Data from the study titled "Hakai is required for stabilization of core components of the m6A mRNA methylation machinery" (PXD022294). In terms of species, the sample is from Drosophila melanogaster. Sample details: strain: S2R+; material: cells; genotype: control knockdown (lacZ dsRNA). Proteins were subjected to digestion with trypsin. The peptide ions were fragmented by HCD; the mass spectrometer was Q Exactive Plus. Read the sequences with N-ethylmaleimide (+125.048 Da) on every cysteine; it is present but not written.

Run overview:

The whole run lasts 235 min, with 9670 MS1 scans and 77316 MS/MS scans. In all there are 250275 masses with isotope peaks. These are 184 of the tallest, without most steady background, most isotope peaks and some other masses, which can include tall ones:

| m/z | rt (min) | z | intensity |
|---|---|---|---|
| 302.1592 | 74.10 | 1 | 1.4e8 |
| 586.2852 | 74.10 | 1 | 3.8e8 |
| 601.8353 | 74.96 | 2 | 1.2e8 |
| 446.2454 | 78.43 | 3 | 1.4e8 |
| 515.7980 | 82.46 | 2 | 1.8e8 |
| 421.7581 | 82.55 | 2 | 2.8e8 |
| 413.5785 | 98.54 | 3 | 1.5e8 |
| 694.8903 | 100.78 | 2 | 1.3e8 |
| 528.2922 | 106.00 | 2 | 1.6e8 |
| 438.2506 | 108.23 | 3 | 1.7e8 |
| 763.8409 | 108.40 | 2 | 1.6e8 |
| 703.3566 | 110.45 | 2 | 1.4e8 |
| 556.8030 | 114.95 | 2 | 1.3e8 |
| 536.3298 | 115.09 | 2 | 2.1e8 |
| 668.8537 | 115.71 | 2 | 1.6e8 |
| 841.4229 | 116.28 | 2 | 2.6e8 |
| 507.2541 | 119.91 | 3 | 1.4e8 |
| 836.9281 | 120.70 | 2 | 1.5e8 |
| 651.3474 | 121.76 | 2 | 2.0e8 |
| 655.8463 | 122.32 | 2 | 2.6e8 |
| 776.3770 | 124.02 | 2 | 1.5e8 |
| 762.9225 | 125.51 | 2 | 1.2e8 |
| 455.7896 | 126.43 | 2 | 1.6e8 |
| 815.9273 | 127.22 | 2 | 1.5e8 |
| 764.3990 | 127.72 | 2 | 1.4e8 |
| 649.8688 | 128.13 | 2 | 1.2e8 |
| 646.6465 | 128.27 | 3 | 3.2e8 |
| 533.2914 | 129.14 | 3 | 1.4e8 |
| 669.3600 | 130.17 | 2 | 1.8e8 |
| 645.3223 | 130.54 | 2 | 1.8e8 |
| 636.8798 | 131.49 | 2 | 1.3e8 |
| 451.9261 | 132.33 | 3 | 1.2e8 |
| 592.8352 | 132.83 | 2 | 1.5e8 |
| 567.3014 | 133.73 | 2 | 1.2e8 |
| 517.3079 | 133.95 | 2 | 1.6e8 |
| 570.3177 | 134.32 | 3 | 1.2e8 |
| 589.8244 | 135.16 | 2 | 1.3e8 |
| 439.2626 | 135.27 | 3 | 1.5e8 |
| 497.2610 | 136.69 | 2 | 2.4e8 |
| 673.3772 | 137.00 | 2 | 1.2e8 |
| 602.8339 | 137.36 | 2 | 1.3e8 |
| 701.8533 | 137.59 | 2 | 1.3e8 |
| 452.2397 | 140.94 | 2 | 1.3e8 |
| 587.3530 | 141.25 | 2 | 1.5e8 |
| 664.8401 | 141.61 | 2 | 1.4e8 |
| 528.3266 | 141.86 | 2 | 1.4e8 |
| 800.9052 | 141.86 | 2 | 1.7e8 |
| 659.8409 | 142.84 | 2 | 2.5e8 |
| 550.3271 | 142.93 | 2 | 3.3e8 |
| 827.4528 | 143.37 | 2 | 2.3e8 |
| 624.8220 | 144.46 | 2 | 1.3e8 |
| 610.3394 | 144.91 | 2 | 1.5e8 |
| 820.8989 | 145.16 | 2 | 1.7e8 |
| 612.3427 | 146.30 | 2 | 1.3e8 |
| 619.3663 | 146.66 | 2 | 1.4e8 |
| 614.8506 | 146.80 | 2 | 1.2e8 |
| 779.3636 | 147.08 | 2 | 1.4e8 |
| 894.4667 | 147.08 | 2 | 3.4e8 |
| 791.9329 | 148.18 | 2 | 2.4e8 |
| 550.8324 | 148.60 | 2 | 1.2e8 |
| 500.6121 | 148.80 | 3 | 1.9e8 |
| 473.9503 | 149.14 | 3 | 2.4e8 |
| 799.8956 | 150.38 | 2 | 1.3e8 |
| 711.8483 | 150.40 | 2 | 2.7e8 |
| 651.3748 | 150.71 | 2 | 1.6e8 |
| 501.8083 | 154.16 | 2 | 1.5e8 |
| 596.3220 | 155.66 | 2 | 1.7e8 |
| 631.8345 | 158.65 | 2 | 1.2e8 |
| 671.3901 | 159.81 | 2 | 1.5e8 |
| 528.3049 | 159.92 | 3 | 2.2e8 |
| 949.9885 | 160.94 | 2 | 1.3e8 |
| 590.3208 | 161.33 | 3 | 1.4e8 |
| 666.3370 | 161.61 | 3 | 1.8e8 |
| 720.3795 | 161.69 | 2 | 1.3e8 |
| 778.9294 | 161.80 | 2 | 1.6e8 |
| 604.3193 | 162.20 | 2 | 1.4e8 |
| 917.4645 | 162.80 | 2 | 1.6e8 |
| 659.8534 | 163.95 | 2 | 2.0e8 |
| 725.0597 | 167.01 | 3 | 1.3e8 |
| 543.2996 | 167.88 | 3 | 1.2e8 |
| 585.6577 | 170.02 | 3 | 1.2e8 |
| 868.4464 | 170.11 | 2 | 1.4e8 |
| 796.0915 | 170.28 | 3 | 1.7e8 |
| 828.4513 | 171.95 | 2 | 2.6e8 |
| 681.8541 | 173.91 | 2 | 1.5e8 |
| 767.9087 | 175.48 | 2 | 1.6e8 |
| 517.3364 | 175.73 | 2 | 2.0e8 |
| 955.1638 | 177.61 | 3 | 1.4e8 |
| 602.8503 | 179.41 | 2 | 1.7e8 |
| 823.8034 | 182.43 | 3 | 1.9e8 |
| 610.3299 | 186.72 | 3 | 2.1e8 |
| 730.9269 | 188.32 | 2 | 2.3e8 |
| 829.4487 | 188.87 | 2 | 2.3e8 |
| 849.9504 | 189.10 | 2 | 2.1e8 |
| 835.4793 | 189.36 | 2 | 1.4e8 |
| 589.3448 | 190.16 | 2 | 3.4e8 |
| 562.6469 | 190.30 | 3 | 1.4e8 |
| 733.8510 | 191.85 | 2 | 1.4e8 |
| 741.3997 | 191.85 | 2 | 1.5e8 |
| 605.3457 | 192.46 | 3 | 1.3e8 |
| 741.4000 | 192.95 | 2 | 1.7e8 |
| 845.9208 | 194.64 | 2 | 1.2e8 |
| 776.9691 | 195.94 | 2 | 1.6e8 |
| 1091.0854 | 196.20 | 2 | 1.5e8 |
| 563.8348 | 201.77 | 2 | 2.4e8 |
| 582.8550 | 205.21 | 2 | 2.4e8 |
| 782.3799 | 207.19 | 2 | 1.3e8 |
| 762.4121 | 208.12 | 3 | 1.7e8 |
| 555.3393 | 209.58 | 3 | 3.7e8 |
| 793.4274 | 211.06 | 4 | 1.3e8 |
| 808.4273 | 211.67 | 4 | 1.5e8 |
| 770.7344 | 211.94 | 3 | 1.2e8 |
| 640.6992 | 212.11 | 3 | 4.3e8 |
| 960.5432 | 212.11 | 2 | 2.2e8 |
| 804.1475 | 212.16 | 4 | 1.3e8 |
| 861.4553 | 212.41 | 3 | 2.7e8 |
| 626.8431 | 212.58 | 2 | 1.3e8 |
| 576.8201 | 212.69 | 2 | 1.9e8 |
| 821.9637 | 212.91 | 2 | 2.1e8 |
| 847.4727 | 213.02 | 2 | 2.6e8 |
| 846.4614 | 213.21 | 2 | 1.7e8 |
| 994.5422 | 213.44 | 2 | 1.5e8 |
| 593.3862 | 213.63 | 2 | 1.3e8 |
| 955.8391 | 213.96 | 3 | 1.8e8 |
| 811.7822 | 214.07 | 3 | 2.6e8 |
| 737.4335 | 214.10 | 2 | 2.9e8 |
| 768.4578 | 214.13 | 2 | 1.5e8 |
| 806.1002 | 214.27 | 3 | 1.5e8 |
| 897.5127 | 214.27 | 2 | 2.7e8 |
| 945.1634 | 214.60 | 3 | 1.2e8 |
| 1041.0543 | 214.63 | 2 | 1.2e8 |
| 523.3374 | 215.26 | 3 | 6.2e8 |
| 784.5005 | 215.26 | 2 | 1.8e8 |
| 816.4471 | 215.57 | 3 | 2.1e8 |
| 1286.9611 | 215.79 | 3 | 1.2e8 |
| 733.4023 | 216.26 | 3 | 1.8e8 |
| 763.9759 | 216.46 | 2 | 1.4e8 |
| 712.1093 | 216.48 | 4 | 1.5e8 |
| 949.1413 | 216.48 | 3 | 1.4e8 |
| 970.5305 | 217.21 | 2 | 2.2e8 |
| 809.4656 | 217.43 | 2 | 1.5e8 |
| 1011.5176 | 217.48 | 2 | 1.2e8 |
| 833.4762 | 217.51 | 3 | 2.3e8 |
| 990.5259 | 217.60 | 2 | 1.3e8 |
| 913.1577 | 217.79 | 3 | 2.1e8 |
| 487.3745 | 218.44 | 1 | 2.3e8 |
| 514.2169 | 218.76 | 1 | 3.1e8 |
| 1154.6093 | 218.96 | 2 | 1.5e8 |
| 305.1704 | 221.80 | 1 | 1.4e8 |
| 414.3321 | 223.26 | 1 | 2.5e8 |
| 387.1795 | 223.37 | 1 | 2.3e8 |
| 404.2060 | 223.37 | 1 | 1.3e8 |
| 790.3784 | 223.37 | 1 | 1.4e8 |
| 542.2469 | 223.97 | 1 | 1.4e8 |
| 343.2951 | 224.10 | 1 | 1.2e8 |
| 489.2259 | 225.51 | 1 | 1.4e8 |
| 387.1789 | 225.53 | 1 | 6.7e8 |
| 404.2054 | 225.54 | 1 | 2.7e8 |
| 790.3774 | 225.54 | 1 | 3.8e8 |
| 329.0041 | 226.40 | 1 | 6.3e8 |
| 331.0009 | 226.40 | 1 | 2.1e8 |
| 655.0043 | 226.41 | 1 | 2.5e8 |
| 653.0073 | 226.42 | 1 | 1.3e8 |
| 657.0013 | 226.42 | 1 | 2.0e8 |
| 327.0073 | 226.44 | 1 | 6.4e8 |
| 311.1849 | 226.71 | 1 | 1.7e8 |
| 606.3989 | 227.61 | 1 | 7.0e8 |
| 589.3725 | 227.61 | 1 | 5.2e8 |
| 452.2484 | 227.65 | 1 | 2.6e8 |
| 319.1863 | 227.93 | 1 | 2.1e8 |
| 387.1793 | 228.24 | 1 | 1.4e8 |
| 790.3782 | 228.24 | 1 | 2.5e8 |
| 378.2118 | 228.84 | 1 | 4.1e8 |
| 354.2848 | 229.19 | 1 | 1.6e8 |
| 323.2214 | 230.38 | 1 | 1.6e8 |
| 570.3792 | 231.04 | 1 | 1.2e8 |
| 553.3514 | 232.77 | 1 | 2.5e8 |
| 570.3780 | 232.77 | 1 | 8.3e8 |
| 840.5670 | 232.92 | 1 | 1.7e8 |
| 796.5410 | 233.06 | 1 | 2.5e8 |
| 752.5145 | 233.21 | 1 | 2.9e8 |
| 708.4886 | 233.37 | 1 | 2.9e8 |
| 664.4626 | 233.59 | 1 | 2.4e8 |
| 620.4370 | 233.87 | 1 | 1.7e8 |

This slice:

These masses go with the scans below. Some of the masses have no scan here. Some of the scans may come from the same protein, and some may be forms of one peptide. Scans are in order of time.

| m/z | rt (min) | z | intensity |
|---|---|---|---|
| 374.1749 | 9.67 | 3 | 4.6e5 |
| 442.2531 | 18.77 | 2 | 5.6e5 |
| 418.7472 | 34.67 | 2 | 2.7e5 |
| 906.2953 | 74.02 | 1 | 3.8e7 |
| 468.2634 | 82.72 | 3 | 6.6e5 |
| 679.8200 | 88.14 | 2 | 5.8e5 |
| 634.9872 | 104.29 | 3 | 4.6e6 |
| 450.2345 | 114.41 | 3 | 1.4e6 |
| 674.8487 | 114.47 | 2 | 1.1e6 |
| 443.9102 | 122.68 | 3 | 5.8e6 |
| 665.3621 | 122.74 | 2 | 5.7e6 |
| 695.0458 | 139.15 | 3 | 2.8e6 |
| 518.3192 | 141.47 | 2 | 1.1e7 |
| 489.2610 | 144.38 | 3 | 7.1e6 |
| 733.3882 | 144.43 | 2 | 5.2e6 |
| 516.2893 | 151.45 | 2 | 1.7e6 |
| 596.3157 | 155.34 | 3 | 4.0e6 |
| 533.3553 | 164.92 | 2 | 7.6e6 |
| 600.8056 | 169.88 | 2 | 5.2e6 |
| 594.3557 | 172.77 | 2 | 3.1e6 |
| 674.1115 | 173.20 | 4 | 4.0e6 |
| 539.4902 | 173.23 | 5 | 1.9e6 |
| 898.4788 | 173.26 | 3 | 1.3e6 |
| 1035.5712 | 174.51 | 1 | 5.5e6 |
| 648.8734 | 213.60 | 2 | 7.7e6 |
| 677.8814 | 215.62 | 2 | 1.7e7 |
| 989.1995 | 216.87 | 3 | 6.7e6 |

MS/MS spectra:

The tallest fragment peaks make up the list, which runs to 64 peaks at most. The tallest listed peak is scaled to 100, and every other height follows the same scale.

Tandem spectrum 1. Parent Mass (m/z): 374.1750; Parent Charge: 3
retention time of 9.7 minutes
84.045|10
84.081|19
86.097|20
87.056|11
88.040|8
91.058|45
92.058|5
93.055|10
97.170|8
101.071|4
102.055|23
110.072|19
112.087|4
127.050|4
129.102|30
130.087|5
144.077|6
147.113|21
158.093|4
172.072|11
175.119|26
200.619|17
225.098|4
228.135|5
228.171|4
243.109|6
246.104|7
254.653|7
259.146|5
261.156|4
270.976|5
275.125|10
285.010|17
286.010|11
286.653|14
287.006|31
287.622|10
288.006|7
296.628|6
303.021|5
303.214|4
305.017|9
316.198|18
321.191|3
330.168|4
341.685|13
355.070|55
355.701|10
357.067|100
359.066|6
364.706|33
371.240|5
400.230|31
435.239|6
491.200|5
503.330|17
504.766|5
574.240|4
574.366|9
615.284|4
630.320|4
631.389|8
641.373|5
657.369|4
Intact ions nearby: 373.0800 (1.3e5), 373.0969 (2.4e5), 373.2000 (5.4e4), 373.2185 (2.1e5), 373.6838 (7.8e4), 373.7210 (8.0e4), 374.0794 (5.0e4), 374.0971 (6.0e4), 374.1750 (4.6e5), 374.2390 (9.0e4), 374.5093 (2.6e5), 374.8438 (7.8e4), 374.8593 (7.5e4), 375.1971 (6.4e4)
Best candidate: HHSETEPQR (prob. 98%)
Identified fragments:
ion	m/z
y1	175.119
y3	400.230
y3^2+	200.619
y5	630.320
b2	275.125
b4	491.200
b4^2+	246.104
b5^2+	296.628
y1-NH3	158.093
b5-H2O	574.240
b5-H2O^2+	287.622
imm(E-H2O)	84.045
imm(Q)	101.071
imm(E)	102.055
imm(H)	110.072
imm(R-NH3)	112.087

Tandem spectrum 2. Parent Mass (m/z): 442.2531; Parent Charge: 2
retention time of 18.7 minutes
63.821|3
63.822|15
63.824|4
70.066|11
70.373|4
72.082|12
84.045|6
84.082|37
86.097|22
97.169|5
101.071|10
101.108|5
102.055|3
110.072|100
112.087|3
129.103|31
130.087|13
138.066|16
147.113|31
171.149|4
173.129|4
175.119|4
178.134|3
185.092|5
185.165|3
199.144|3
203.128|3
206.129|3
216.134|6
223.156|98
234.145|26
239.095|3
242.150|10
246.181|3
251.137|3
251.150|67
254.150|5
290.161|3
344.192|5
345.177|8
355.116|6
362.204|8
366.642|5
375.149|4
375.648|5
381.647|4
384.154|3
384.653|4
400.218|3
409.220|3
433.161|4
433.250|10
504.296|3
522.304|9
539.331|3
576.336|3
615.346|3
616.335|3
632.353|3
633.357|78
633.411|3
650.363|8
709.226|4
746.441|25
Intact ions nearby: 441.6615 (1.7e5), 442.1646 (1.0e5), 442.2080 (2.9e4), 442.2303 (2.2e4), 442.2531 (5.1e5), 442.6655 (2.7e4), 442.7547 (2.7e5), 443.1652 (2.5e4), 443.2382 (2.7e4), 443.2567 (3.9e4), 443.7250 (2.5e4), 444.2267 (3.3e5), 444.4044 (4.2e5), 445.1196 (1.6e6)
Best candidate: HIGTIQSK (prob. 99%)
Identified fragments:
ion	m/z
y1	147.113
y2	234.145
y3	362.204
y5	576.336
y6	633.357
y7	746.441
b2	251.150
b4	409.220
b5	522.304
b6	650.363
y1-H2O	129.103
y1-NH3	130.087
y2-H2O	216.134
y3-H2O	344.192
y3-NH3	345.177
y6-H2O	615.346
y6-NH3	616.335
b3-H2O	290.161
b5-H2O	504.296
b6-H2O	632.353
a2	223.156
precursor-H2O^2+	433.250
internal IQ	242.150
internal GTIQ	400.218
imm(Q-NH3)	84.045
imm(K-NH3)	84.082
imm(L/I)	86.097
imm(Q)	101.071
imm(K)	101.108
imm(H)	110.072

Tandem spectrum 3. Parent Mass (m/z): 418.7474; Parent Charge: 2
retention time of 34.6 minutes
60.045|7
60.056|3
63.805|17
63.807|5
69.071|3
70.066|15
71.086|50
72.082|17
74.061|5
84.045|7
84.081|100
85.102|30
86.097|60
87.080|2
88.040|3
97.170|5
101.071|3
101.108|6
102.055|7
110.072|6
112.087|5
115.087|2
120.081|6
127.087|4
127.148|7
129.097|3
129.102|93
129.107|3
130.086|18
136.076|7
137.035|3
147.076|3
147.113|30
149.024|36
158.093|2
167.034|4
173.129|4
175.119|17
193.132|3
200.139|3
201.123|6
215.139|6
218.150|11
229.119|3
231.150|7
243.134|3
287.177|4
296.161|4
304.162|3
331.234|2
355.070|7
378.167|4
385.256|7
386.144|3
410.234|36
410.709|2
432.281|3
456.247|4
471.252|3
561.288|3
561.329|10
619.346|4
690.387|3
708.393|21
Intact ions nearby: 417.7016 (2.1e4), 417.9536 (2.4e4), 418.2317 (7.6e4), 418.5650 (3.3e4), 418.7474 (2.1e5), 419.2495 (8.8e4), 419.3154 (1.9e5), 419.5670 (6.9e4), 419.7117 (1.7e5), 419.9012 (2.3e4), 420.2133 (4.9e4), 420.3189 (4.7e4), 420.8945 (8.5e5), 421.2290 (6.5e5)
Best candidate: KFETIAK (prob. 99%)
Identified fragments:
ion	m/z
y1	147.113
y2	218.150
y3	331.234
y4	432.281
y5	561.329
y6	708.393
b5	619.346
b6	690.387
y1-H2O	129.102
y1-NH3	130.086
y2-H2O	200.139
y2-NH3	201.123
a1	101.108
precursor-NH3^2+	410.234
internal FET	378.167
imm(T)	74.061
imm(E-H2O)	84.045
imm(K-NH3)	84.081
imm(L/I)	86.097
imm(E)	102.055
imm(F)	120.081

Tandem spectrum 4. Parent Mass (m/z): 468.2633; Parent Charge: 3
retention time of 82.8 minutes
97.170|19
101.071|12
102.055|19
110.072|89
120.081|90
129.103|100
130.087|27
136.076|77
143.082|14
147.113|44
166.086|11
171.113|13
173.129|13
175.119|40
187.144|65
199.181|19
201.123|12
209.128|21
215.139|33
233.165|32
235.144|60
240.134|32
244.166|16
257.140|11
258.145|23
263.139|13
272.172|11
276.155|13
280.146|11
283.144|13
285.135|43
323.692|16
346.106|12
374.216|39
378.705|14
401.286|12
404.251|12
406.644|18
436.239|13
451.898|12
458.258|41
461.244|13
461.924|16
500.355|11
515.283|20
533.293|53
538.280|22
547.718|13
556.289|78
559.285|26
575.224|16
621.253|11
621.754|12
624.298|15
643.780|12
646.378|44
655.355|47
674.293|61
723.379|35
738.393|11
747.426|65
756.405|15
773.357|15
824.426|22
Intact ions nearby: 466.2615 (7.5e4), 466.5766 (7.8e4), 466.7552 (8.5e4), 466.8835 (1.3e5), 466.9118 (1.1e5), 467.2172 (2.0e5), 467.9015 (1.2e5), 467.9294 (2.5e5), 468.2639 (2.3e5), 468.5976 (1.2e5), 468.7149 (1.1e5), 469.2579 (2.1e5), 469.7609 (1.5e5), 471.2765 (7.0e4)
Best candidate: HFITGVTLEKEK picked at isotope +1 (prob. 99%)
Identified fragments:
ion	m/z
y1	147.113
y2	276.155
y3	404.251
y4	533.293
y5	646.378
y5^2+	323.692
y6	747.426
y6^2+	374.216
b2	285.135
b5	556.289
b6	655.355
b7	756.405
b7^2+	378.705
y1-H2O	129.103
y1-NH3	130.087
y2-H2O	258.145
y4-H2O	515.283
b5-H2O	538.280
b7-H2O	738.393
a2	257.140
precursor-H2O^3+	461.924
internal VT-CO	173.129
internal IT-CO	187.144
internal VT	201.123
internal IT	215.139
imm(E)	102.055
imm(H)	110.072
imm(F)	120.081

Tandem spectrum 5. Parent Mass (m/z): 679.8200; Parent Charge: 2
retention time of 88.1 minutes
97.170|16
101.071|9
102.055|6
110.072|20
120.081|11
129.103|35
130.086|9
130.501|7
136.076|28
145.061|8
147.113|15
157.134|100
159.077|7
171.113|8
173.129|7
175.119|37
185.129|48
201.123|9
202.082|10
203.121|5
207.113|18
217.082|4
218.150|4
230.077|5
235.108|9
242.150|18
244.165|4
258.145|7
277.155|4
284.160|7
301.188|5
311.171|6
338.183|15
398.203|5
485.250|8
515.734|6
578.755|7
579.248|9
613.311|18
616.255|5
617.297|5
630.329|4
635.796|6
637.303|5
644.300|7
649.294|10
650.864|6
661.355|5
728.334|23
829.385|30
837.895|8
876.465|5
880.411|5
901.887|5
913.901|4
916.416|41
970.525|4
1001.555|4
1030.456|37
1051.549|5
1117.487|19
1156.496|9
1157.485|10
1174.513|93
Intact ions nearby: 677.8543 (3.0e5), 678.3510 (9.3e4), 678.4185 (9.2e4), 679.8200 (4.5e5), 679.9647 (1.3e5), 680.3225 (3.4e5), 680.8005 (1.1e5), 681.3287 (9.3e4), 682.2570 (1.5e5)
Best candidate: ALGSNSTDQFYR (prob. 99%)
Identified fragments:
ion	m/z
y1	175.119
y2	338.183
y3	485.250
y4	613.311
y5	728.334
y6	829.385
y7	916.416
y8	1030.456
y8^2+	515.734
y9	1117.487
y10	1174.513
y11^2+	644.300
b2	185.129
b3	242.150
y10-H2O	1156.496
y10-NH3	1157.485
y10-H2O^2+	578.755
y10-NH3^2+	579.248
b4-H2O	311.171
a2	157.134
internal GS	145.061
internal LG	171.113
internal SN	202.082
internal TD	217.082
internal LGS	258.145
imm(Q)	101.071
imm(F)	120.081
imm(Y)	136.076

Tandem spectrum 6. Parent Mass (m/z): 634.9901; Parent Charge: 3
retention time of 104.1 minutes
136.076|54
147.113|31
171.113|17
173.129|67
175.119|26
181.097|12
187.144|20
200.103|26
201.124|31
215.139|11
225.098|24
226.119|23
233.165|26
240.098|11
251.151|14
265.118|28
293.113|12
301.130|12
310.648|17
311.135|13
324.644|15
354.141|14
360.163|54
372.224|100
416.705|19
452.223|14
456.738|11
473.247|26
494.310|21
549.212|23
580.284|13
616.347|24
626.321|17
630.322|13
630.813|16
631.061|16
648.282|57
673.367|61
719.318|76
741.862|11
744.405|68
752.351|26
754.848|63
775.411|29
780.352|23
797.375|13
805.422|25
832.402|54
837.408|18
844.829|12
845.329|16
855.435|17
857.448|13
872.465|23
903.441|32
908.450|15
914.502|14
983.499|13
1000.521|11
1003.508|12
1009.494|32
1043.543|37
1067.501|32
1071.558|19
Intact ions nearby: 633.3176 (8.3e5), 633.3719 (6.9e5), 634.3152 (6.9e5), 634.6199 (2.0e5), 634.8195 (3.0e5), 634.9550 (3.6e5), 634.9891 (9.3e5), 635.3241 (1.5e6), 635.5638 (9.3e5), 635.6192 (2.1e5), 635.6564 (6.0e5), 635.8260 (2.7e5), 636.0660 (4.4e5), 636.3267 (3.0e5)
Best candidate: HYTM(ox)VAIAQQAGPFPQK (prob. 99%)
Identified fragments:
ion	m/z
y1	147.113
y3	372.224
y5	616.347
y6	673.367
y7	744.405
y8	872.465
y9	1000.521
y10	1071.558
b2	301.130
b4	549.212
b5	648.282
b5^2+	324.644
b6	719.318
b6^2+	360.163
b7	832.402
b7^2+	416.705
b8	903.441
b8^2+	452.223
b10^2+	580.284
y8-NH3	855.435
y9-NH3	983.499
internal VA	171.113
internal AQ	200.103
internal PQ	226.119
internal YT	265.118
imm(Y)	136.076

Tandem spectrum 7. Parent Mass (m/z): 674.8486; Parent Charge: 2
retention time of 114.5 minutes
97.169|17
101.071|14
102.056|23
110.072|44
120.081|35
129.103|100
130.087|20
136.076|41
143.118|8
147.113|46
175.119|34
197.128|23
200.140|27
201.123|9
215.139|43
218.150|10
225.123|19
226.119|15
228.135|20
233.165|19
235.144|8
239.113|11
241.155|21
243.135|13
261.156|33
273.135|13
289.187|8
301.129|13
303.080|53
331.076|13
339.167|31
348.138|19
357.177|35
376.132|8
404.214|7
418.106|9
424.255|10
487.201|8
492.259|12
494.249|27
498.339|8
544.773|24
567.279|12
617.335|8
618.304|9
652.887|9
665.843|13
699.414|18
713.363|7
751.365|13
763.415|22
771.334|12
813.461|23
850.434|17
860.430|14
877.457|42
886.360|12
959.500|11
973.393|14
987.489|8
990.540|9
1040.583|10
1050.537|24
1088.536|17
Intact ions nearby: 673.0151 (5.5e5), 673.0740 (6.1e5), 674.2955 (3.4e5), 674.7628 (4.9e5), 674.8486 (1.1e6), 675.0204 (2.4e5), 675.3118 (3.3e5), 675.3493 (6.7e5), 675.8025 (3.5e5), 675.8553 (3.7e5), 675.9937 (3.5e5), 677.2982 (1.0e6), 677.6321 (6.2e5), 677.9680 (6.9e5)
Best candidate: LFTHVDFVENK (prob. 99%)
Identified fragments:
ion	m/z
y1	147.113
y6	751.365
y7	850.434
y8	987.489
y8^2+	494.249
y10^2+	618.304
b2	261.156
b6	713.363
b7	860.430
b8	959.500
b9	1088.536
b9^2+	544.773
y1-H2O	129.103
y1-NH3	130.087
a2	233.165
precursor-H2O^2+	665.843
imm(E)	102.056
imm(H)	110.072
imm(F)	120.081
Probably mixed in: EININGTIAVM(ox)R/2 at m/z 673.86, with y1 175.119, b2 243.135, b3 357.177, y4 492.259, y7 763.415, y8 877.457, y9 990.540

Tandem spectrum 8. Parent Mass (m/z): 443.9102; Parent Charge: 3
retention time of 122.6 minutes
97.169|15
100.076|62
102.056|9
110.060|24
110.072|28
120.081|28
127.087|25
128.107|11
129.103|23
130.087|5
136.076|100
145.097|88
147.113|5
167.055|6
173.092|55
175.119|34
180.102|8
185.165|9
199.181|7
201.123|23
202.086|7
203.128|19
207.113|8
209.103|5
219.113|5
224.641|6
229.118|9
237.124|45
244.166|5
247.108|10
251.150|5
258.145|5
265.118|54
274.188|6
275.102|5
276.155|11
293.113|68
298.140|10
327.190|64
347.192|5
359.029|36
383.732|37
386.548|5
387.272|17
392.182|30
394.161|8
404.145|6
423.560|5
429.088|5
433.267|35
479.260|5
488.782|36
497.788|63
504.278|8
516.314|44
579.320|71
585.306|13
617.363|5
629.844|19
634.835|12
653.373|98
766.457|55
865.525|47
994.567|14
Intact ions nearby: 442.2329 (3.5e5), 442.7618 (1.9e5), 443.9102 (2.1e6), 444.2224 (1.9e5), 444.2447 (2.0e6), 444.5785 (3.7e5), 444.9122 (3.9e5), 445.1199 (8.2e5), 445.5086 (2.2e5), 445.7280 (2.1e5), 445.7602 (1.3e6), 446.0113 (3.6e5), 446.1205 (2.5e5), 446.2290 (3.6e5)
Best candidate: ATYEVIHELVR (prob. 99%)
Identified fragments:
ion	m/z
y1	175.119
y2	274.188
y3	387.272
y4	516.314
y5	653.373
y5^2+	327.190
y6	766.457
y6^2+	383.732
y7	865.525
y7^2+	433.267
y8	994.567
y8^2+	497.788
y9^2+	579.320
y9^3+	386.548
y10^2+	629.844
b2	173.092
y8-H2O^2+	488.782
a2	145.097
internal EV-CO	201.123
internal EV	229.118
internal TY-CO	237.124
internal TY-H2O	247.108
internal IH	251.150
internal TY	265.118
internal YE-H2O	275.102
internal YE	293.113
internal YEV	392.182
internal TYE	394.161
internal EVIH	479.260
imm(E)	102.056
imm(H)	110.072
imm(Y)	136.076

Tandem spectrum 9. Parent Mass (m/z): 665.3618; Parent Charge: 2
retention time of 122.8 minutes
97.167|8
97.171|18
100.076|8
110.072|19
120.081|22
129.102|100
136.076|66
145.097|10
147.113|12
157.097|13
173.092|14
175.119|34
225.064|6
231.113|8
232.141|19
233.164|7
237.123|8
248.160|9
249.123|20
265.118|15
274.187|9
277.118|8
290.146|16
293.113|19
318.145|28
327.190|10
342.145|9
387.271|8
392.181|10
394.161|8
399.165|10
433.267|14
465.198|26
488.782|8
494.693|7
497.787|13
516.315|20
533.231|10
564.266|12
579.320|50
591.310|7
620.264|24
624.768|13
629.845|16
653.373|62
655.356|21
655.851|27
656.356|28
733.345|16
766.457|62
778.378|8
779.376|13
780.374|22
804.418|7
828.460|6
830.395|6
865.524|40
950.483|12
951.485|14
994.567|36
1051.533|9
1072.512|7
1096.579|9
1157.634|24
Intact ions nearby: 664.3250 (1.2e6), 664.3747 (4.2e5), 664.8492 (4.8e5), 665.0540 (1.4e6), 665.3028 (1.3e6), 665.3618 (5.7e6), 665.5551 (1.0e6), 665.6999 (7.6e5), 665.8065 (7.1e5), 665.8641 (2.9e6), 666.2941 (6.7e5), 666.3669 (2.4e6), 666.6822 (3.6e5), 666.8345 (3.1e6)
The same neutral mass as scan 8, at another charge and at about the same time. Shared peaks include that scan's y5^2+, y6, y7, y7^2+, y8, y8^2+, y9^2+ and y10^2+.
Best candidate: ATYEVIHELVR (prob. 99%)
Identified fragments:
ion	m/z
y1	175.119
y2	274.187
y3	387.271
y4	516.315
y5	653.373
y5^2+	327.190
y6	766.457
y7	865.524
y7^2+	433.267
y8	994.567
y8^2+	497.787
y9	1157.634
y9^2+	579.320
y10^2+	629.845
b2	173.092
b4	465.198
b5	564.266
y8-H2O^2+	488.782
b3-H2O	318.145
a2	145.097
precursor-H2O^2+	656.356
internal TY-CO	237.123
internal TY	265.118
internal YE	293.113
internal YEV	392.181
internal TYE	394.161
imm(H)	110.072
imm(Y)	136.076

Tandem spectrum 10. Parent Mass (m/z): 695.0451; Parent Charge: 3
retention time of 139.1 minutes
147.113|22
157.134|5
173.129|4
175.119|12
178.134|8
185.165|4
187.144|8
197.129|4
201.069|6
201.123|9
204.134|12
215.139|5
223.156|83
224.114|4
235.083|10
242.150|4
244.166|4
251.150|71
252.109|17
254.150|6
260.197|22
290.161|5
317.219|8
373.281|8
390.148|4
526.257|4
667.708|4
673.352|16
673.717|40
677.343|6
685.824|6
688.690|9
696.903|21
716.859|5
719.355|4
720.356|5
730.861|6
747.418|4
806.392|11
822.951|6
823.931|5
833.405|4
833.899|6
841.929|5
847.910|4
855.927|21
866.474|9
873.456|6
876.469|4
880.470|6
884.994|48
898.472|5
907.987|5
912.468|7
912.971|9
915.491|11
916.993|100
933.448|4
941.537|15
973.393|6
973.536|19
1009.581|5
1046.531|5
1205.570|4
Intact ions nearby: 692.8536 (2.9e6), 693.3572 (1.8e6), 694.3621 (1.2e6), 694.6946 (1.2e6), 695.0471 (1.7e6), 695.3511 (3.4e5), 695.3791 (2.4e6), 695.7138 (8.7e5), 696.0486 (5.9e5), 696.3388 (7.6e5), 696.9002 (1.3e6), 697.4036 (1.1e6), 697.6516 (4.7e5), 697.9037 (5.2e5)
Best candidate: HITSPNTIVREESM(ox)VLLK (prob. 90%)
Identified fragments:
ion	m/z
y1	147.113
y2	260.197
y3	373.281
y3^2+	187.144
y14^2+	822.951
y15^2+	866.474
y16^2+	916.993
y17^2+	973.536
b2	251.150
b14^2+	806.392
b15^2+	855.927
b16^2+	912.468
y16-CH4SO^2+	884.994
y16-H2O^2+	907.987
y17-CH4SO^2+	941.537
a2	223.156
precursor-CH4SO^3+	673.717
internal IT-H2O	197.129
internal IT	215.139
b16^2+ isotope	912.971

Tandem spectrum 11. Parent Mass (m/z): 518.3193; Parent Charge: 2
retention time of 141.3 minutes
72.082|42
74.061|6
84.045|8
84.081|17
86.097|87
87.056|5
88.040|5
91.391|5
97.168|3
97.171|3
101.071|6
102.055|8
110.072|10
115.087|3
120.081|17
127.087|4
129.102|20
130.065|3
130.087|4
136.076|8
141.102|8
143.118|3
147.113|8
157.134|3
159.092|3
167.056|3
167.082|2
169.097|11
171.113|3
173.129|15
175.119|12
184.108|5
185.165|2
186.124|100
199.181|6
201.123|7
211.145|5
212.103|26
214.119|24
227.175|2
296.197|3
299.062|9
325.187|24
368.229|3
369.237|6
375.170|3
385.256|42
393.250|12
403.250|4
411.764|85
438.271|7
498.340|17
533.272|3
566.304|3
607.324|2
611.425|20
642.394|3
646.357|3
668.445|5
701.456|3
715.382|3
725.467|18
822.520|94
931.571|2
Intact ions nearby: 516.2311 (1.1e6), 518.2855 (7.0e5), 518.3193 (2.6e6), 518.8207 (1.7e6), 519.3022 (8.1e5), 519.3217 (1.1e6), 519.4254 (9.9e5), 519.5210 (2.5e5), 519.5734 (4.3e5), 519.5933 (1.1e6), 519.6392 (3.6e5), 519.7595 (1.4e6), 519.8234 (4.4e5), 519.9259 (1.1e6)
Best candidate: NVPNLIPLR (prob. 99%)
Identified fragments:
ion	m/z
y1	175.119
y3	385.256
y4	498.340
y5	611.425
y6	725.467
y7	822.520
y7^2+	411.764
b2	214.119
y3-NH3	368.229
y7-NH3^2+	403.250
a1	87.056
a2	186.124
internal PN-CO	184.108
internal LI-CO	199.181
internal IP	211.145
internal PN	212.103
internal LI	227.175
internal PNL	325.187
internal PNLI	438.271
imm(V)	72.082
imm(L/I)	86.097

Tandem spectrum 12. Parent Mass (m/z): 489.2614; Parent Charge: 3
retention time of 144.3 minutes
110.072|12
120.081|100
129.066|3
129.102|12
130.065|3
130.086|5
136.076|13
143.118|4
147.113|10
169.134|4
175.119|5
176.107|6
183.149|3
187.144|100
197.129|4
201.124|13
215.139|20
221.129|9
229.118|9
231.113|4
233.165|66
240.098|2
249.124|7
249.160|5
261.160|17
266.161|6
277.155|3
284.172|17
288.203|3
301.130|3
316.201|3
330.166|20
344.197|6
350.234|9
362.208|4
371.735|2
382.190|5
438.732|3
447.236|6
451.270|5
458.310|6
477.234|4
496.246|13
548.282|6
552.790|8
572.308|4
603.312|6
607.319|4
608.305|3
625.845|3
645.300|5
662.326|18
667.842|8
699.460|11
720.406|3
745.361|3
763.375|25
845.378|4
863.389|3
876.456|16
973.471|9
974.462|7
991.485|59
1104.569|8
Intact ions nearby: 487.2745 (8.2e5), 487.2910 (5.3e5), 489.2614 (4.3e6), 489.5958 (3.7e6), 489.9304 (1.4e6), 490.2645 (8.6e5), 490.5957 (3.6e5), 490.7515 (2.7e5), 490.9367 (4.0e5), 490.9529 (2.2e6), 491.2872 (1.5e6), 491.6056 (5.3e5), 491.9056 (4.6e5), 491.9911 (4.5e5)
Best candidate: LFTIDLTNTYHK (prob. 99%)
Identified fragments:
ion	m/z
y1	147.113
y2	284.172
y3	447.236
y4	548.282
y5	662.326
y6	763.375
y6^2+	382.190
y7	876.456
y7^2+	438.732
y8	991.485
y8^2+	496.246
y9	1104.569
y9^2+	552.790
y10^2+	603.312
b2	261.160
b3	362.208
y1-H2O	129.102
y1-NH3	130.086
y2-H2O	266.161
y5-NH3	645.300
y6-H2O	745.361
y8-H2O	973.471
y8-NH3	974.462
y11-H2O^2+	667.842
b3-H2O	344.197
b5-H2O	572.308
a2	233.165
internal TI-CO	187.144
internal TI-H2O	197.129
internal ID-CO	201.124
internal TI	215.139
internal FT-CO	221.129
internal ID	229.118
internal FT-H2O	231.113
internal FT	249.124
internal YH	301.130
internal TID	330.166
internal FTID	477.234
imm(H)	110.072
imm(F)	120.081
imm(Y)	136.076

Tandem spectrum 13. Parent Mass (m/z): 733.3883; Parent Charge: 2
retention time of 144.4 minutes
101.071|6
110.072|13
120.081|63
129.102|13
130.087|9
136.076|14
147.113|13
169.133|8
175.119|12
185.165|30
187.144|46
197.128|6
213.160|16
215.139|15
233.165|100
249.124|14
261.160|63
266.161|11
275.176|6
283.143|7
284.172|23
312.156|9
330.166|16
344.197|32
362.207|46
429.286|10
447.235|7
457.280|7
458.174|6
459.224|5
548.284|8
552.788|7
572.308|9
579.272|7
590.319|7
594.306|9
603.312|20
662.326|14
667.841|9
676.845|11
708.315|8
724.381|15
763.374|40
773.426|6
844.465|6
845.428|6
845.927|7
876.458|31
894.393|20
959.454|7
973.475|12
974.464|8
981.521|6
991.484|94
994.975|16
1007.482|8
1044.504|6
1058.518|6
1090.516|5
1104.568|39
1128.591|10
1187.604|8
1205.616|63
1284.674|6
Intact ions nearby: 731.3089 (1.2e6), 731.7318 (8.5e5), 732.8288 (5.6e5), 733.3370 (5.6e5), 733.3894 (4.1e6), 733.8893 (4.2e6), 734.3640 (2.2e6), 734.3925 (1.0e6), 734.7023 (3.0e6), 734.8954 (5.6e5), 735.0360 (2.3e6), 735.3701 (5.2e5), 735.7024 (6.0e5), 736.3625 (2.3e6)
Same neutral mass as scan 12, in a different charge state and at about the same time. Shared peaks include that scan's y4, y5, y6, y7, y8, y9, y9^2+ and y10^2+.
Best candidate: LFTIDLTNTYHK (prob. 99%)
Identified fragments:
ion	m/z
y1	147.113
y2	284.172
y3	447.235
y4	548.284
y5	662.326
y6	763.374
y7	876.458
y8	991.484
y9	1104.568
y9^2+	552.788
y10	1205.616
y10^2+	603.312
y11^2+	676.845
b2	261.160
b3	362.207
b5	590.319
y1-H2O	129.102
y1-NH3	130.087
y2-H2O	266.161
y8-H2O	973.475
y8-NH3	974.464
y10-H2O	1187.604
y10-H2O^2+	594.306
y11-H2O^2+	667.841
b3-H2O	344.197
b4-H2O	457.280
b5-H2O	572.308
a2	233.165
precursor-H2O^2+	724.381
internal TI-CO	187.144
internal TI-H2O	197.128
internal TI	215.139
internal FT	249.124
internal TID-H2O	312.156
internal TID	330.166
imm(H)	110.072
imm(F)	120.081
imm(Y)	136.076
Probably mixed in: IVACGANYGVFHASNGQVLR/3 at m/z 734.37, with y1 175.119, b2 213.160, y7 773.426, y8 844.465, y9 981.521, y10 1128.591, y12 1284.674

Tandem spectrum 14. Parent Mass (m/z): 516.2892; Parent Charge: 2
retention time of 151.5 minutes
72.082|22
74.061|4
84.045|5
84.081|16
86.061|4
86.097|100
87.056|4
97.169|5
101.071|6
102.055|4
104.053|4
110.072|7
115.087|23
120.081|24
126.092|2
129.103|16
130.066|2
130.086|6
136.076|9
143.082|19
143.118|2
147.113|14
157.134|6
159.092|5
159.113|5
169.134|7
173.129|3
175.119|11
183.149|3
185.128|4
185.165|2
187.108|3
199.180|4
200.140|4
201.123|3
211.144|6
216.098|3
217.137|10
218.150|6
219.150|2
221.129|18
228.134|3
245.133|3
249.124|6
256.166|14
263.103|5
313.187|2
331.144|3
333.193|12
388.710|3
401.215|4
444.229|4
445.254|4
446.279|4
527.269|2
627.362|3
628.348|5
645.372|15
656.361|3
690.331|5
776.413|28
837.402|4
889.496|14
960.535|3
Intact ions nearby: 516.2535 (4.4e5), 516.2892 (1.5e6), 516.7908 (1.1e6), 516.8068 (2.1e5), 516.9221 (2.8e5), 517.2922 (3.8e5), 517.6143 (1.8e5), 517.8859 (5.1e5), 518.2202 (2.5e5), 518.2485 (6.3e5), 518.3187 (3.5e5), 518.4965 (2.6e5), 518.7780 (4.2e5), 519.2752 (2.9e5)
Best candidate: AALMQALWK (prob. 99%)
Identified fragments:
ion	m/z
y1	147.113
y2	333.193
y3	446.279
y5	645.372
y6	776.413
y6^2+	388.710
y7	889.496
y7^2+	445.254
y8	960.535
b2	143.082
b3	256.166
y1-H2O	129.103
y1-NH3	130.086
y5-NH3	628.348
a2	115.087
internal AL-CO	157.134
internal AL	185.128
internal LM-CO	217.137
internal LM	245.133
internal QAL	313.187
internal MQA	331.144
internal ALMQ	444.229
imm(Q-NH3)	84.045
imm(K-NH3)	84.081
imm(L/I)	86.097
imm(Q)	101.071
imm(M)	104.053
imm(W)	159.092

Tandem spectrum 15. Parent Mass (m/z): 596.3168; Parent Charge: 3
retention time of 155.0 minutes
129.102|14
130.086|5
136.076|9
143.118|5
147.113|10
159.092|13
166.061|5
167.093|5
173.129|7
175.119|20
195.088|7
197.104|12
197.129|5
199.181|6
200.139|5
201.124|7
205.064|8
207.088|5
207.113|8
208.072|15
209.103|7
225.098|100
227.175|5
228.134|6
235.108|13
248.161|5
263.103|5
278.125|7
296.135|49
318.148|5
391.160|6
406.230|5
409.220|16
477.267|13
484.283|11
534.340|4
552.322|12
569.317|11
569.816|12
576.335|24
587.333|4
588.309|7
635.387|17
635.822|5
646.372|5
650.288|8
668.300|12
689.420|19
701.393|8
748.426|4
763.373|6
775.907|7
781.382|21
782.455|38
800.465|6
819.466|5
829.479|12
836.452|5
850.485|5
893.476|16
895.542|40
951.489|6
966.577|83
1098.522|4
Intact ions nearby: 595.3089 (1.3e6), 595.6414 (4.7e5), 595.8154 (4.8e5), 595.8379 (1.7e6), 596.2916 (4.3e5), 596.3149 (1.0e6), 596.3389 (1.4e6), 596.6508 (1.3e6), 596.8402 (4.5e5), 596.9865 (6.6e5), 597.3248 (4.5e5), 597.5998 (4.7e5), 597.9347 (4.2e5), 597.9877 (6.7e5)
Best candidate: ETHQTALIGM(ox)LVASATK (prob. 99%)
Identified fragments:
ion	m/z
y1	147.113
y2	248.161
y4	406.230
y5	477.267
y6	576.335
y7	689.420
y8	836.452
y9	893.476
y13^2+	646.372
b6	668.300
b7	781.382
b9	951.489
b10	1098.522
y1-H2O	129.102
y1-NH3	130.086
y9-CH4SO	829.479
y12-NH3^2+	587.333
y14-H2O^2+	701.393
b6-H2O	650.288
b7-H2O	763.373
internal IGM(ox)	318.148
Probably mixed in: SHALFTIFVR/2 at m/z 595.84, with y1 175.119, b2 225.098, b3 296.135, b4 409.220, y4 534.340, y5 635.387, y6 782.455, y7 895.542, y8 966.577

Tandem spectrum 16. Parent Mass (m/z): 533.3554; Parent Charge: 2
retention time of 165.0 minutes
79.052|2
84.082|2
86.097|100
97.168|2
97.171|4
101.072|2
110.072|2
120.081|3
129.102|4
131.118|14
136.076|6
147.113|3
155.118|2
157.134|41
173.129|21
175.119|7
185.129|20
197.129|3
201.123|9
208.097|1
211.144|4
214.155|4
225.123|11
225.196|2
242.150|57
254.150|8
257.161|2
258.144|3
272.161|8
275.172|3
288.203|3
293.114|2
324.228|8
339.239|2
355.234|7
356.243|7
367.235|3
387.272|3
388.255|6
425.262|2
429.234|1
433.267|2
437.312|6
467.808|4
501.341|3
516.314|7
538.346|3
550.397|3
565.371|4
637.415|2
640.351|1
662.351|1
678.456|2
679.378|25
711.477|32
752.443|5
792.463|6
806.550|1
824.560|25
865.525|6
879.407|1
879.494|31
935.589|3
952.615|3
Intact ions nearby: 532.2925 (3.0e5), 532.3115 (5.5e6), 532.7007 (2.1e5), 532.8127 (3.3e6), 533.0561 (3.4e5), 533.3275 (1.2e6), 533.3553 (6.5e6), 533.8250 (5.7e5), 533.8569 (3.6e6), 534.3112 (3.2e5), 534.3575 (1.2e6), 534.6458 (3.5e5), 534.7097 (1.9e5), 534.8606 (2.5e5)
Best candidate: IQLPLIIQK (prob. 99%)
Identified fragments:
ion	m/z
y1	147.113
y2	275.172
y3	388.255
y4	501.341
y6	711.477
y6^2+	356.243
y7	824.560
y8	952.615
b2	242.150
b3	355.234
b5	565.371
b6	678.456
y1-H2O	129.102
y2-H2O	257.161
y2-NH3	258.144
y8-NH3	935.589
b2-NH3	225.123
a2	214.155
internal LP	211.144
internal LPL	324.228
internal LPLI	437.312
imm(K-NH3)	84.082
imm(L/I)	86.097
imm(Q)	101.072
Probably mixed in: ALSIYEVLR/2 at m/z 532.31, with y1 175.119, b2 185.129, b3 272.161, y2 288.203, y3 387.272, y4 516.314, y5 679.378, y6 792.463, y7 879.494

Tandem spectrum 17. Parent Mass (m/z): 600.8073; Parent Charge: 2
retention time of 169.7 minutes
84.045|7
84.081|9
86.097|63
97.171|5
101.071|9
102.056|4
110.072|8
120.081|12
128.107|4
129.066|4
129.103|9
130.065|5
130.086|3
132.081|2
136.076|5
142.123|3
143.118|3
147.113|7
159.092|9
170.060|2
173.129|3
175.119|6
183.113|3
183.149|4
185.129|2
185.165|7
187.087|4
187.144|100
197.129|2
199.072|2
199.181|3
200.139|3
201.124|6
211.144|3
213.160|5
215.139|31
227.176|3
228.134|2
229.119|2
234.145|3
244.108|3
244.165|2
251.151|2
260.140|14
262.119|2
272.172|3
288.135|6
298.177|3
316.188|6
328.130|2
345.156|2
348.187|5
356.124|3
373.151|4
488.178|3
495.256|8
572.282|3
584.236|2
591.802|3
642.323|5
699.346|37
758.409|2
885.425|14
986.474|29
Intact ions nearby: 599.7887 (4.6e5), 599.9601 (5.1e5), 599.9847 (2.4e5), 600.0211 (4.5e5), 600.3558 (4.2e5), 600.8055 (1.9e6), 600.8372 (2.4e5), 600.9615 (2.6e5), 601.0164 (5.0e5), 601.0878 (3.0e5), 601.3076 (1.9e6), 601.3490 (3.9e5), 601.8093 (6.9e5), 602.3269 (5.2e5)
Best candidate: TITWGFFNSK (prob. 99%)
Identified fragments:
ion	m/z
y1	147.113
y2	234.145
y3	348.187
y4	495.256
y5	642.323
y6	699.346
y7	885.425
y8	986.474
b2	215.139
b3	316.188
y1-H2O	129.103
y1-NH3	130.086
b2-H2O	197.129
b3-H2O	298.177
a2	187.144
precursor-H2O^2+	591.802
internal WG	244.108
internal TW-CO	260.140
internal FN	262.119
internal TW	288.135
internal TWG	345.156
imm(K-NH3)	84.081
imm(L/I)	86.097
imm(F)	120.081
imm(W)	159.092

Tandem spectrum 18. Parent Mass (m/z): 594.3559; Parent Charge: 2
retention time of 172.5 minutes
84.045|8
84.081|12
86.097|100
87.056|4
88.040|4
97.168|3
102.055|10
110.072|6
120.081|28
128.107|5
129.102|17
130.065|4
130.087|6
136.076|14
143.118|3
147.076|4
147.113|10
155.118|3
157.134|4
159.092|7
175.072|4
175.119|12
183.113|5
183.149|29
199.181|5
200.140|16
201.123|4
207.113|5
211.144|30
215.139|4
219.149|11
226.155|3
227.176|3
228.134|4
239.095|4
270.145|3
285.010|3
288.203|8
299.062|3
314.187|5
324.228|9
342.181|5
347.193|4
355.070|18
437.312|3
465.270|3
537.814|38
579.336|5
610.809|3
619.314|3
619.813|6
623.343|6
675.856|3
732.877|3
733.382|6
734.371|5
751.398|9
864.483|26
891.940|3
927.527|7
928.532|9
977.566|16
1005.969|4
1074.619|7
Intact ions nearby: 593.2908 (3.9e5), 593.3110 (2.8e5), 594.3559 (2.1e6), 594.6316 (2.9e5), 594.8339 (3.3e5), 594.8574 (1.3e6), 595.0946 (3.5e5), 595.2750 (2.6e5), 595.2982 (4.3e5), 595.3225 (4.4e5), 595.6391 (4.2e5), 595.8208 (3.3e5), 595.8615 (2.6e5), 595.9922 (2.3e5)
Best candidate: LPIIQYLAEK (prob. 99%)
Identified fragments:
ion	m/z
y1	147.113
y3	347.193
y5	623.343
y6	751.398
y7	864.483
y8	977.566
y9	1074.619
y9^2+	537.814
b2	211.144
b3	324.228
b4	437.312
y1-H2O	129.102
y1-NH3	130.087
y6-H2O	733.382
y6-NH3	734.371
a2	183.149
internal II-CO	199.181
internal II	227.176
imm(E-H2O)	84.045
imm(K-NH3)	84.081
imm(L/I)	86.097
imm(E)	102.055
imm(Y)	136.076

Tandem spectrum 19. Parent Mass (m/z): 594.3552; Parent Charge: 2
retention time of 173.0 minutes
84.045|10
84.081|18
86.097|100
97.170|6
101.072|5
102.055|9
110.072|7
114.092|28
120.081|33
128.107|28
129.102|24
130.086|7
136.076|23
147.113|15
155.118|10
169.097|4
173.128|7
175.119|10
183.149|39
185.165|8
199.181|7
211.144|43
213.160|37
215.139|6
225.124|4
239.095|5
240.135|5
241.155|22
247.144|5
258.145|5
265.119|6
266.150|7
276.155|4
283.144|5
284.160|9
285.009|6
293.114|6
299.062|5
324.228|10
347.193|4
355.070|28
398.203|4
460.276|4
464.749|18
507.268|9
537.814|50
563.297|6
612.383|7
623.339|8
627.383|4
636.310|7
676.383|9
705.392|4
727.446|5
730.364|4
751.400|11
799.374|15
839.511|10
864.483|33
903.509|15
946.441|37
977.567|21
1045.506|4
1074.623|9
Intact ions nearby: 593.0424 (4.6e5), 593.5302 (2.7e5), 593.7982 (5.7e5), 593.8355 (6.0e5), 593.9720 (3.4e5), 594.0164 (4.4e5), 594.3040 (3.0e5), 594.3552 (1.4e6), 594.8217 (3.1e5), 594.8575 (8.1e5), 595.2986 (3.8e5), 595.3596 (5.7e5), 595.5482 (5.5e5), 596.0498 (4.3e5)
The same precursor as scan 18 and at about the same time. Recurring here: that scan's y1, y3, y5, y6, y7, y8, y9 and y9^2+.
Best candidate: LPIIQYLAEK (prob. 99%)
Identified fragments:
ion	m/z
y1	147.113
y2	276.155
y3	347.193
y4	460.276
y5	623.339
y6	751.400
y7	864.483
y8	977.567
y9	1074.623
y9^2+	537.814
b2	211.144
b3	324.228
y1-H2O	129.102
y1-NH3	130.086
y2-H2O	258.145
a2	183.149
imm(E-H2O)	84.045
imm(K-NH3)	84.081
imm(L/I)	86.097
imm(Q)	101.072
imm(E)	102.055
imm(Y)	136.076

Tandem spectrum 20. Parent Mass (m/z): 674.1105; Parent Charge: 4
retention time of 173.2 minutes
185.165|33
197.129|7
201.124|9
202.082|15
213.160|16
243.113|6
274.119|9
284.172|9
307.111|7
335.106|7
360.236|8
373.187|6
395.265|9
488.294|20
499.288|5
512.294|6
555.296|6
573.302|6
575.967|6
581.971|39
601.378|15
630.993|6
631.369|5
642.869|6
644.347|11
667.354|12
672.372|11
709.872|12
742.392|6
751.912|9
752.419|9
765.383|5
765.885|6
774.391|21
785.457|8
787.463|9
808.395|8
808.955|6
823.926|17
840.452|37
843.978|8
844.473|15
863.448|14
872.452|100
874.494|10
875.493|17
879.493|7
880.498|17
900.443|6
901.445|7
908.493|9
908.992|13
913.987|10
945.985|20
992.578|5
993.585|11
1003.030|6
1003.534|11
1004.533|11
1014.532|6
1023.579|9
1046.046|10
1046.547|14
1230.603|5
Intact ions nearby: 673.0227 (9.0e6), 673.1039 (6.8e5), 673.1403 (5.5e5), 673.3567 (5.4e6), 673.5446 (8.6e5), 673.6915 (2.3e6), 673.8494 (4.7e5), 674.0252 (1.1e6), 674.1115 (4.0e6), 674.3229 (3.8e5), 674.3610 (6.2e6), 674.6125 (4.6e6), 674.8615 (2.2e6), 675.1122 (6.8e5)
Best candidate: LVFGSVSLFPVENEQM(ox)LRPHLHK (prob. 90%)
Identified fragments:
ion	m/z
y2	284.172
y5	631.369
y6	787.463
y11^2+	709.872
y12^2+	774.391
y13^2+	823.926
y14^2+	872.452
y14^3+	581.971
y15^2+	945.985
y15^3+	630.993
y17^2+	1046.046
b2	213.160
y12-CH4SO^2+	742.392
y12-H2O^2+	765.383
y12-NH3^2+	765.885
y14-CH4SO^2+	840.452
y14-H2O^2+	863.448
y15-CH4SO^2+	913.987
b7-H2O	672.372
b8-H2O	785.457
a2	185.165
internal PV	197.129
internal SL	201.124
y17^2+ isotope	1046.547
Probably mixed in: SNEALKQEIESWIQGKR/3 at m/z 672.69, with b2 202.082, y3 360.236, y4 488.294, y5 601.378, y7 874.494, b8 900.443, y8 1003.534

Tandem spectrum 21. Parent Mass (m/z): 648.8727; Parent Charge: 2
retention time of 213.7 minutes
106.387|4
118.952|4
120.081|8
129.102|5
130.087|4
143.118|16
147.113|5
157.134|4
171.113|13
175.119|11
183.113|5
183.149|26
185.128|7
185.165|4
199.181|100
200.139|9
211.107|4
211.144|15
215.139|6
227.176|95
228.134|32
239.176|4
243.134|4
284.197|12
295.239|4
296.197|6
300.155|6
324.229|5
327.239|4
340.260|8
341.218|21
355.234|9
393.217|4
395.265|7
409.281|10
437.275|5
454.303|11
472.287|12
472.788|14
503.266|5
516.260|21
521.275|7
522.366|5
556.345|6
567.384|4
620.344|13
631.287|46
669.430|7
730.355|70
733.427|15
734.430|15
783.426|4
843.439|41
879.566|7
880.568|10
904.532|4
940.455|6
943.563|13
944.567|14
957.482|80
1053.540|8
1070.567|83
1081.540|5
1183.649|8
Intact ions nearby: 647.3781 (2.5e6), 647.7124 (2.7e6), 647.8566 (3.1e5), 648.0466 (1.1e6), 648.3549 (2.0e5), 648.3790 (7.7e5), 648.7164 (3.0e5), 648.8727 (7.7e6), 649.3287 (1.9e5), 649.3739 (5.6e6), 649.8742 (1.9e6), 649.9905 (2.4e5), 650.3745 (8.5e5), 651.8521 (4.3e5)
Best candidate: LLLNLVDCLR (prob. 99%)
Identified fragments:
ion	m/z
y1	175.119
y3	516.260
y4	631.287
y5	730.355
y6	843.439
y7	957.482
y8	1070.567
y9	1183.649
b2	227.176
b3	340.260
b4	454.303
b5	567.384
y7-NH3	940.455
y8-NH3	1053.540
b4-NH3	437.275
a2	199.181
internal LN-CO	200.139
internal LN	228.134
internal LLN	341.218

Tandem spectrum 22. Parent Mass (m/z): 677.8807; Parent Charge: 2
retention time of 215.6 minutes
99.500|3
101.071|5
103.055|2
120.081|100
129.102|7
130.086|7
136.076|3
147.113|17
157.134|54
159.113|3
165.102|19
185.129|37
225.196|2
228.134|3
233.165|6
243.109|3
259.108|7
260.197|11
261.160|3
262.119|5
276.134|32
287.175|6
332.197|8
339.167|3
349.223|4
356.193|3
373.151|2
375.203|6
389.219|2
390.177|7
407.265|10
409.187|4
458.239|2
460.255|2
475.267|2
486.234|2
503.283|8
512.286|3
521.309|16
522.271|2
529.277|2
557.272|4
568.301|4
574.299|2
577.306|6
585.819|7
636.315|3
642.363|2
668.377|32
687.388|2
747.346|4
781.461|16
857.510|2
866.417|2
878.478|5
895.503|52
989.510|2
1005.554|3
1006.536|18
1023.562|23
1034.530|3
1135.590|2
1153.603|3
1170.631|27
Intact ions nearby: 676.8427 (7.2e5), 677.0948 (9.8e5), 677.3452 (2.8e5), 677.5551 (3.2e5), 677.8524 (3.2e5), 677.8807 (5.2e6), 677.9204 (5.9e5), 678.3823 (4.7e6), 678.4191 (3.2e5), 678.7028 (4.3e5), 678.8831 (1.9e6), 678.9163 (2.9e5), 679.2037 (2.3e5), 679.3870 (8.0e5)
Best candidate: ALFQNLFNFLK (prob. 99%)
Identified fragments:
ion	m/z
y1	147.113
y2	260.197
y3	407.265
y4	521.309
y5	668.377
y6	781.461
y7	895.503
y8	1023.562
y8^2+	512.286
y9	1170.631
y9^2+	585.819
y10^2+	642.363
b2	185.129
b3	332.197
b4	460.255
b5	574.299
b6	687.388
y1-H2O	129.102
y1-NH3	130.086
y7-NH3	878.478
y8-NH3	1006.536
y9-NH3	1153.603
y9-NH3^2+	577.306
b5-NH3	557.272
a2	157.134
internal NL	228.134
internal LF-CO	233.165
internal QN	243.109
internal LF	261.160
internal FN	262.119
internal FQ	276.134
internal QNL	356.193
internal NLF	375.203
internal LFQ	389.219
internal FQN	390.177
internal FNF	409.187
internal LFNF	522.271
imm(Q)	101.071
imm(F)	120.081

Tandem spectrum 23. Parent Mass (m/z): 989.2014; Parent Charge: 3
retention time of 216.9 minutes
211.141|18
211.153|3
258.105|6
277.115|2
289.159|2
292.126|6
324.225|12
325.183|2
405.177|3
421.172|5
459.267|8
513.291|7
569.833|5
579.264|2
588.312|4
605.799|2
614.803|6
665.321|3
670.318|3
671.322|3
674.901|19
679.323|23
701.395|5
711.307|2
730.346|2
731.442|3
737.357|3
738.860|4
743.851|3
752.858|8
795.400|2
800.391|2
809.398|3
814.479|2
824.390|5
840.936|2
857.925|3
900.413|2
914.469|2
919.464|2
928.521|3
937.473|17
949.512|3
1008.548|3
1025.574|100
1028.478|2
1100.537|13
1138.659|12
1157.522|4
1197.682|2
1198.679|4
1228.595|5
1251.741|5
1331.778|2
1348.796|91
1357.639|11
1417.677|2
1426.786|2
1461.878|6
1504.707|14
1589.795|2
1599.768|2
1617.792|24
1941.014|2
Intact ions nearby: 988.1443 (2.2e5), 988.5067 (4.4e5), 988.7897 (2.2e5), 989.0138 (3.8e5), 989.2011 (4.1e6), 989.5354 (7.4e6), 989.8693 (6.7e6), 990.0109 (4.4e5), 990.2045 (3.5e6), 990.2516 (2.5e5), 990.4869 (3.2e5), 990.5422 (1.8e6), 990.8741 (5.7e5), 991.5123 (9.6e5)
Best candidate: SIGGGSHDLLYQEFLPLLPNLLEGLNR (prob. 99%)
Identified fragments:
ion	m/z
y2	289.159
y4	459.267
y5	588.312
y6	701.395
y7	814.479
y8	928.521
y9	1025.574
y9^2+	513.291
y10	1138.659
y10^2+	569.833
y11	1251.741
y12	1348.796
y12^2+	674.901
y13	1461.878
y13^2+	731.442
b8	711.307
b9	824.390
b10	937.473
b11	1100.537
b12	1228.595
b12^2+	614.803
b13	1357.639
b13^2+	679.323
b14	1504.707
b14^2+	752.858
b15	1617.792
b15^2+	809.398
b16^2+	857.925
b17^2+	914.469
b18	1941.014
y9-NH3	1008.548
y12-NH3	1331.778
b10-H2O	919.464
b12-H2O^2+	605.799
b13-H2O^2+	670.318
b14-H2O^2+	743.851
b15-H2O	1599.768
b15-H2O^2+	800.391
a15	1589.795
internal QEF	405.177
internal YQE	421.172

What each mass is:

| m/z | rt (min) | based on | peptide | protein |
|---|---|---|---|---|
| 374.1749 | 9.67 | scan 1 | HHSETEPQR | Nipped-A |
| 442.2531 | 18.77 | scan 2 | HIGTIQSK | Nipped-A |
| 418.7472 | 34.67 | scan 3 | KFETIAK | Nipped-A |
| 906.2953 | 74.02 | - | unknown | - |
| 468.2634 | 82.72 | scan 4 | HFITGVTLEKEK picked at isotope +1 | Nipped-A |
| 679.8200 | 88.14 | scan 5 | ALGSNSTDQFYR | Nipped-A |
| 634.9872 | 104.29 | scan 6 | HYTM(ox)VAIAQQAGPFPQK | Nipped-A |
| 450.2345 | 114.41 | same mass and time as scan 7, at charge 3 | LFTHVDFVENK | Nipped-A |
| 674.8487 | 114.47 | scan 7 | LFTHVDFVENK | Nipped-A |
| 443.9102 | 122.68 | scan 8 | ATYEVIHELVR | Nipped-A |
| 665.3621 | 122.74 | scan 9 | ATYEVIHELVR | Nipped-A |
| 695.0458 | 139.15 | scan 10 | HITSPNTIVREESM(ox)VLLK | Nipped-A |
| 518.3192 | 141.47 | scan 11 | NVPNLIPLR | Nipped-A |
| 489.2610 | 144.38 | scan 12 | LFTIDLTNTYHK | Nipped-A |
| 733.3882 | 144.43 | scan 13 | LFTIDLTNTYHK | Nipped-A |
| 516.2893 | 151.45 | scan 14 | AALMQALWK | Nipped-A |
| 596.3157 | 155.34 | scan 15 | ETHQTALIGM(ox)LVASATK | Nipped-A |
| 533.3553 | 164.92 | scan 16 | IQLPLIIQK | Nipped-A |
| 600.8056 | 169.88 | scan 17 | TITWGFFNSK | Nipped-A |
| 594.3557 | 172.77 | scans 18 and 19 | LPIIQYLAEK | Nipped-A |
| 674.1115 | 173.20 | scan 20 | LVFGSVSLFPVENEQM(ox)LRPHLHK | Nipped-A |
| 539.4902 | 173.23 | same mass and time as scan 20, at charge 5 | LVFGSVSLFPVENEQM(ox)LRPHLHK | Nipped-A |
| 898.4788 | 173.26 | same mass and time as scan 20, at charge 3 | LVFGSVSLFPVENEQM(ox)LRPHLHK | Nipped-A |
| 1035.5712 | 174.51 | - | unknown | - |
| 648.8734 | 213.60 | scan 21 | LLLNLVDCLR | Nipped-A |
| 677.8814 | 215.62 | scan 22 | ALFQNLFNFLK | Nipped-A |
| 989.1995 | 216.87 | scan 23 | SIGGGSHDLLYQEFLPLLPNLLEGLNR | Nipped-A |

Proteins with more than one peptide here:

- Scans 1, 2, 3, 4, 5, 6, 7, 8, 9, 10, 11, 12, 13, 14, 15, 16, 17, 18, 19, 20, 21, 22 and 23: 20 peptides of Transcription-associated protein 1 (Nipped-A, Q8I8U7). These scans cover residues 415-433, 448-463, 528-537, 683-705, 733-759, 837-845, 915-926, 953-963, 981-997, 1013-1029, 1085-1094, 1125-1135, 1187-1223, 1272-1283, 1308-1316 and 1363-1374 of its 3790 residues.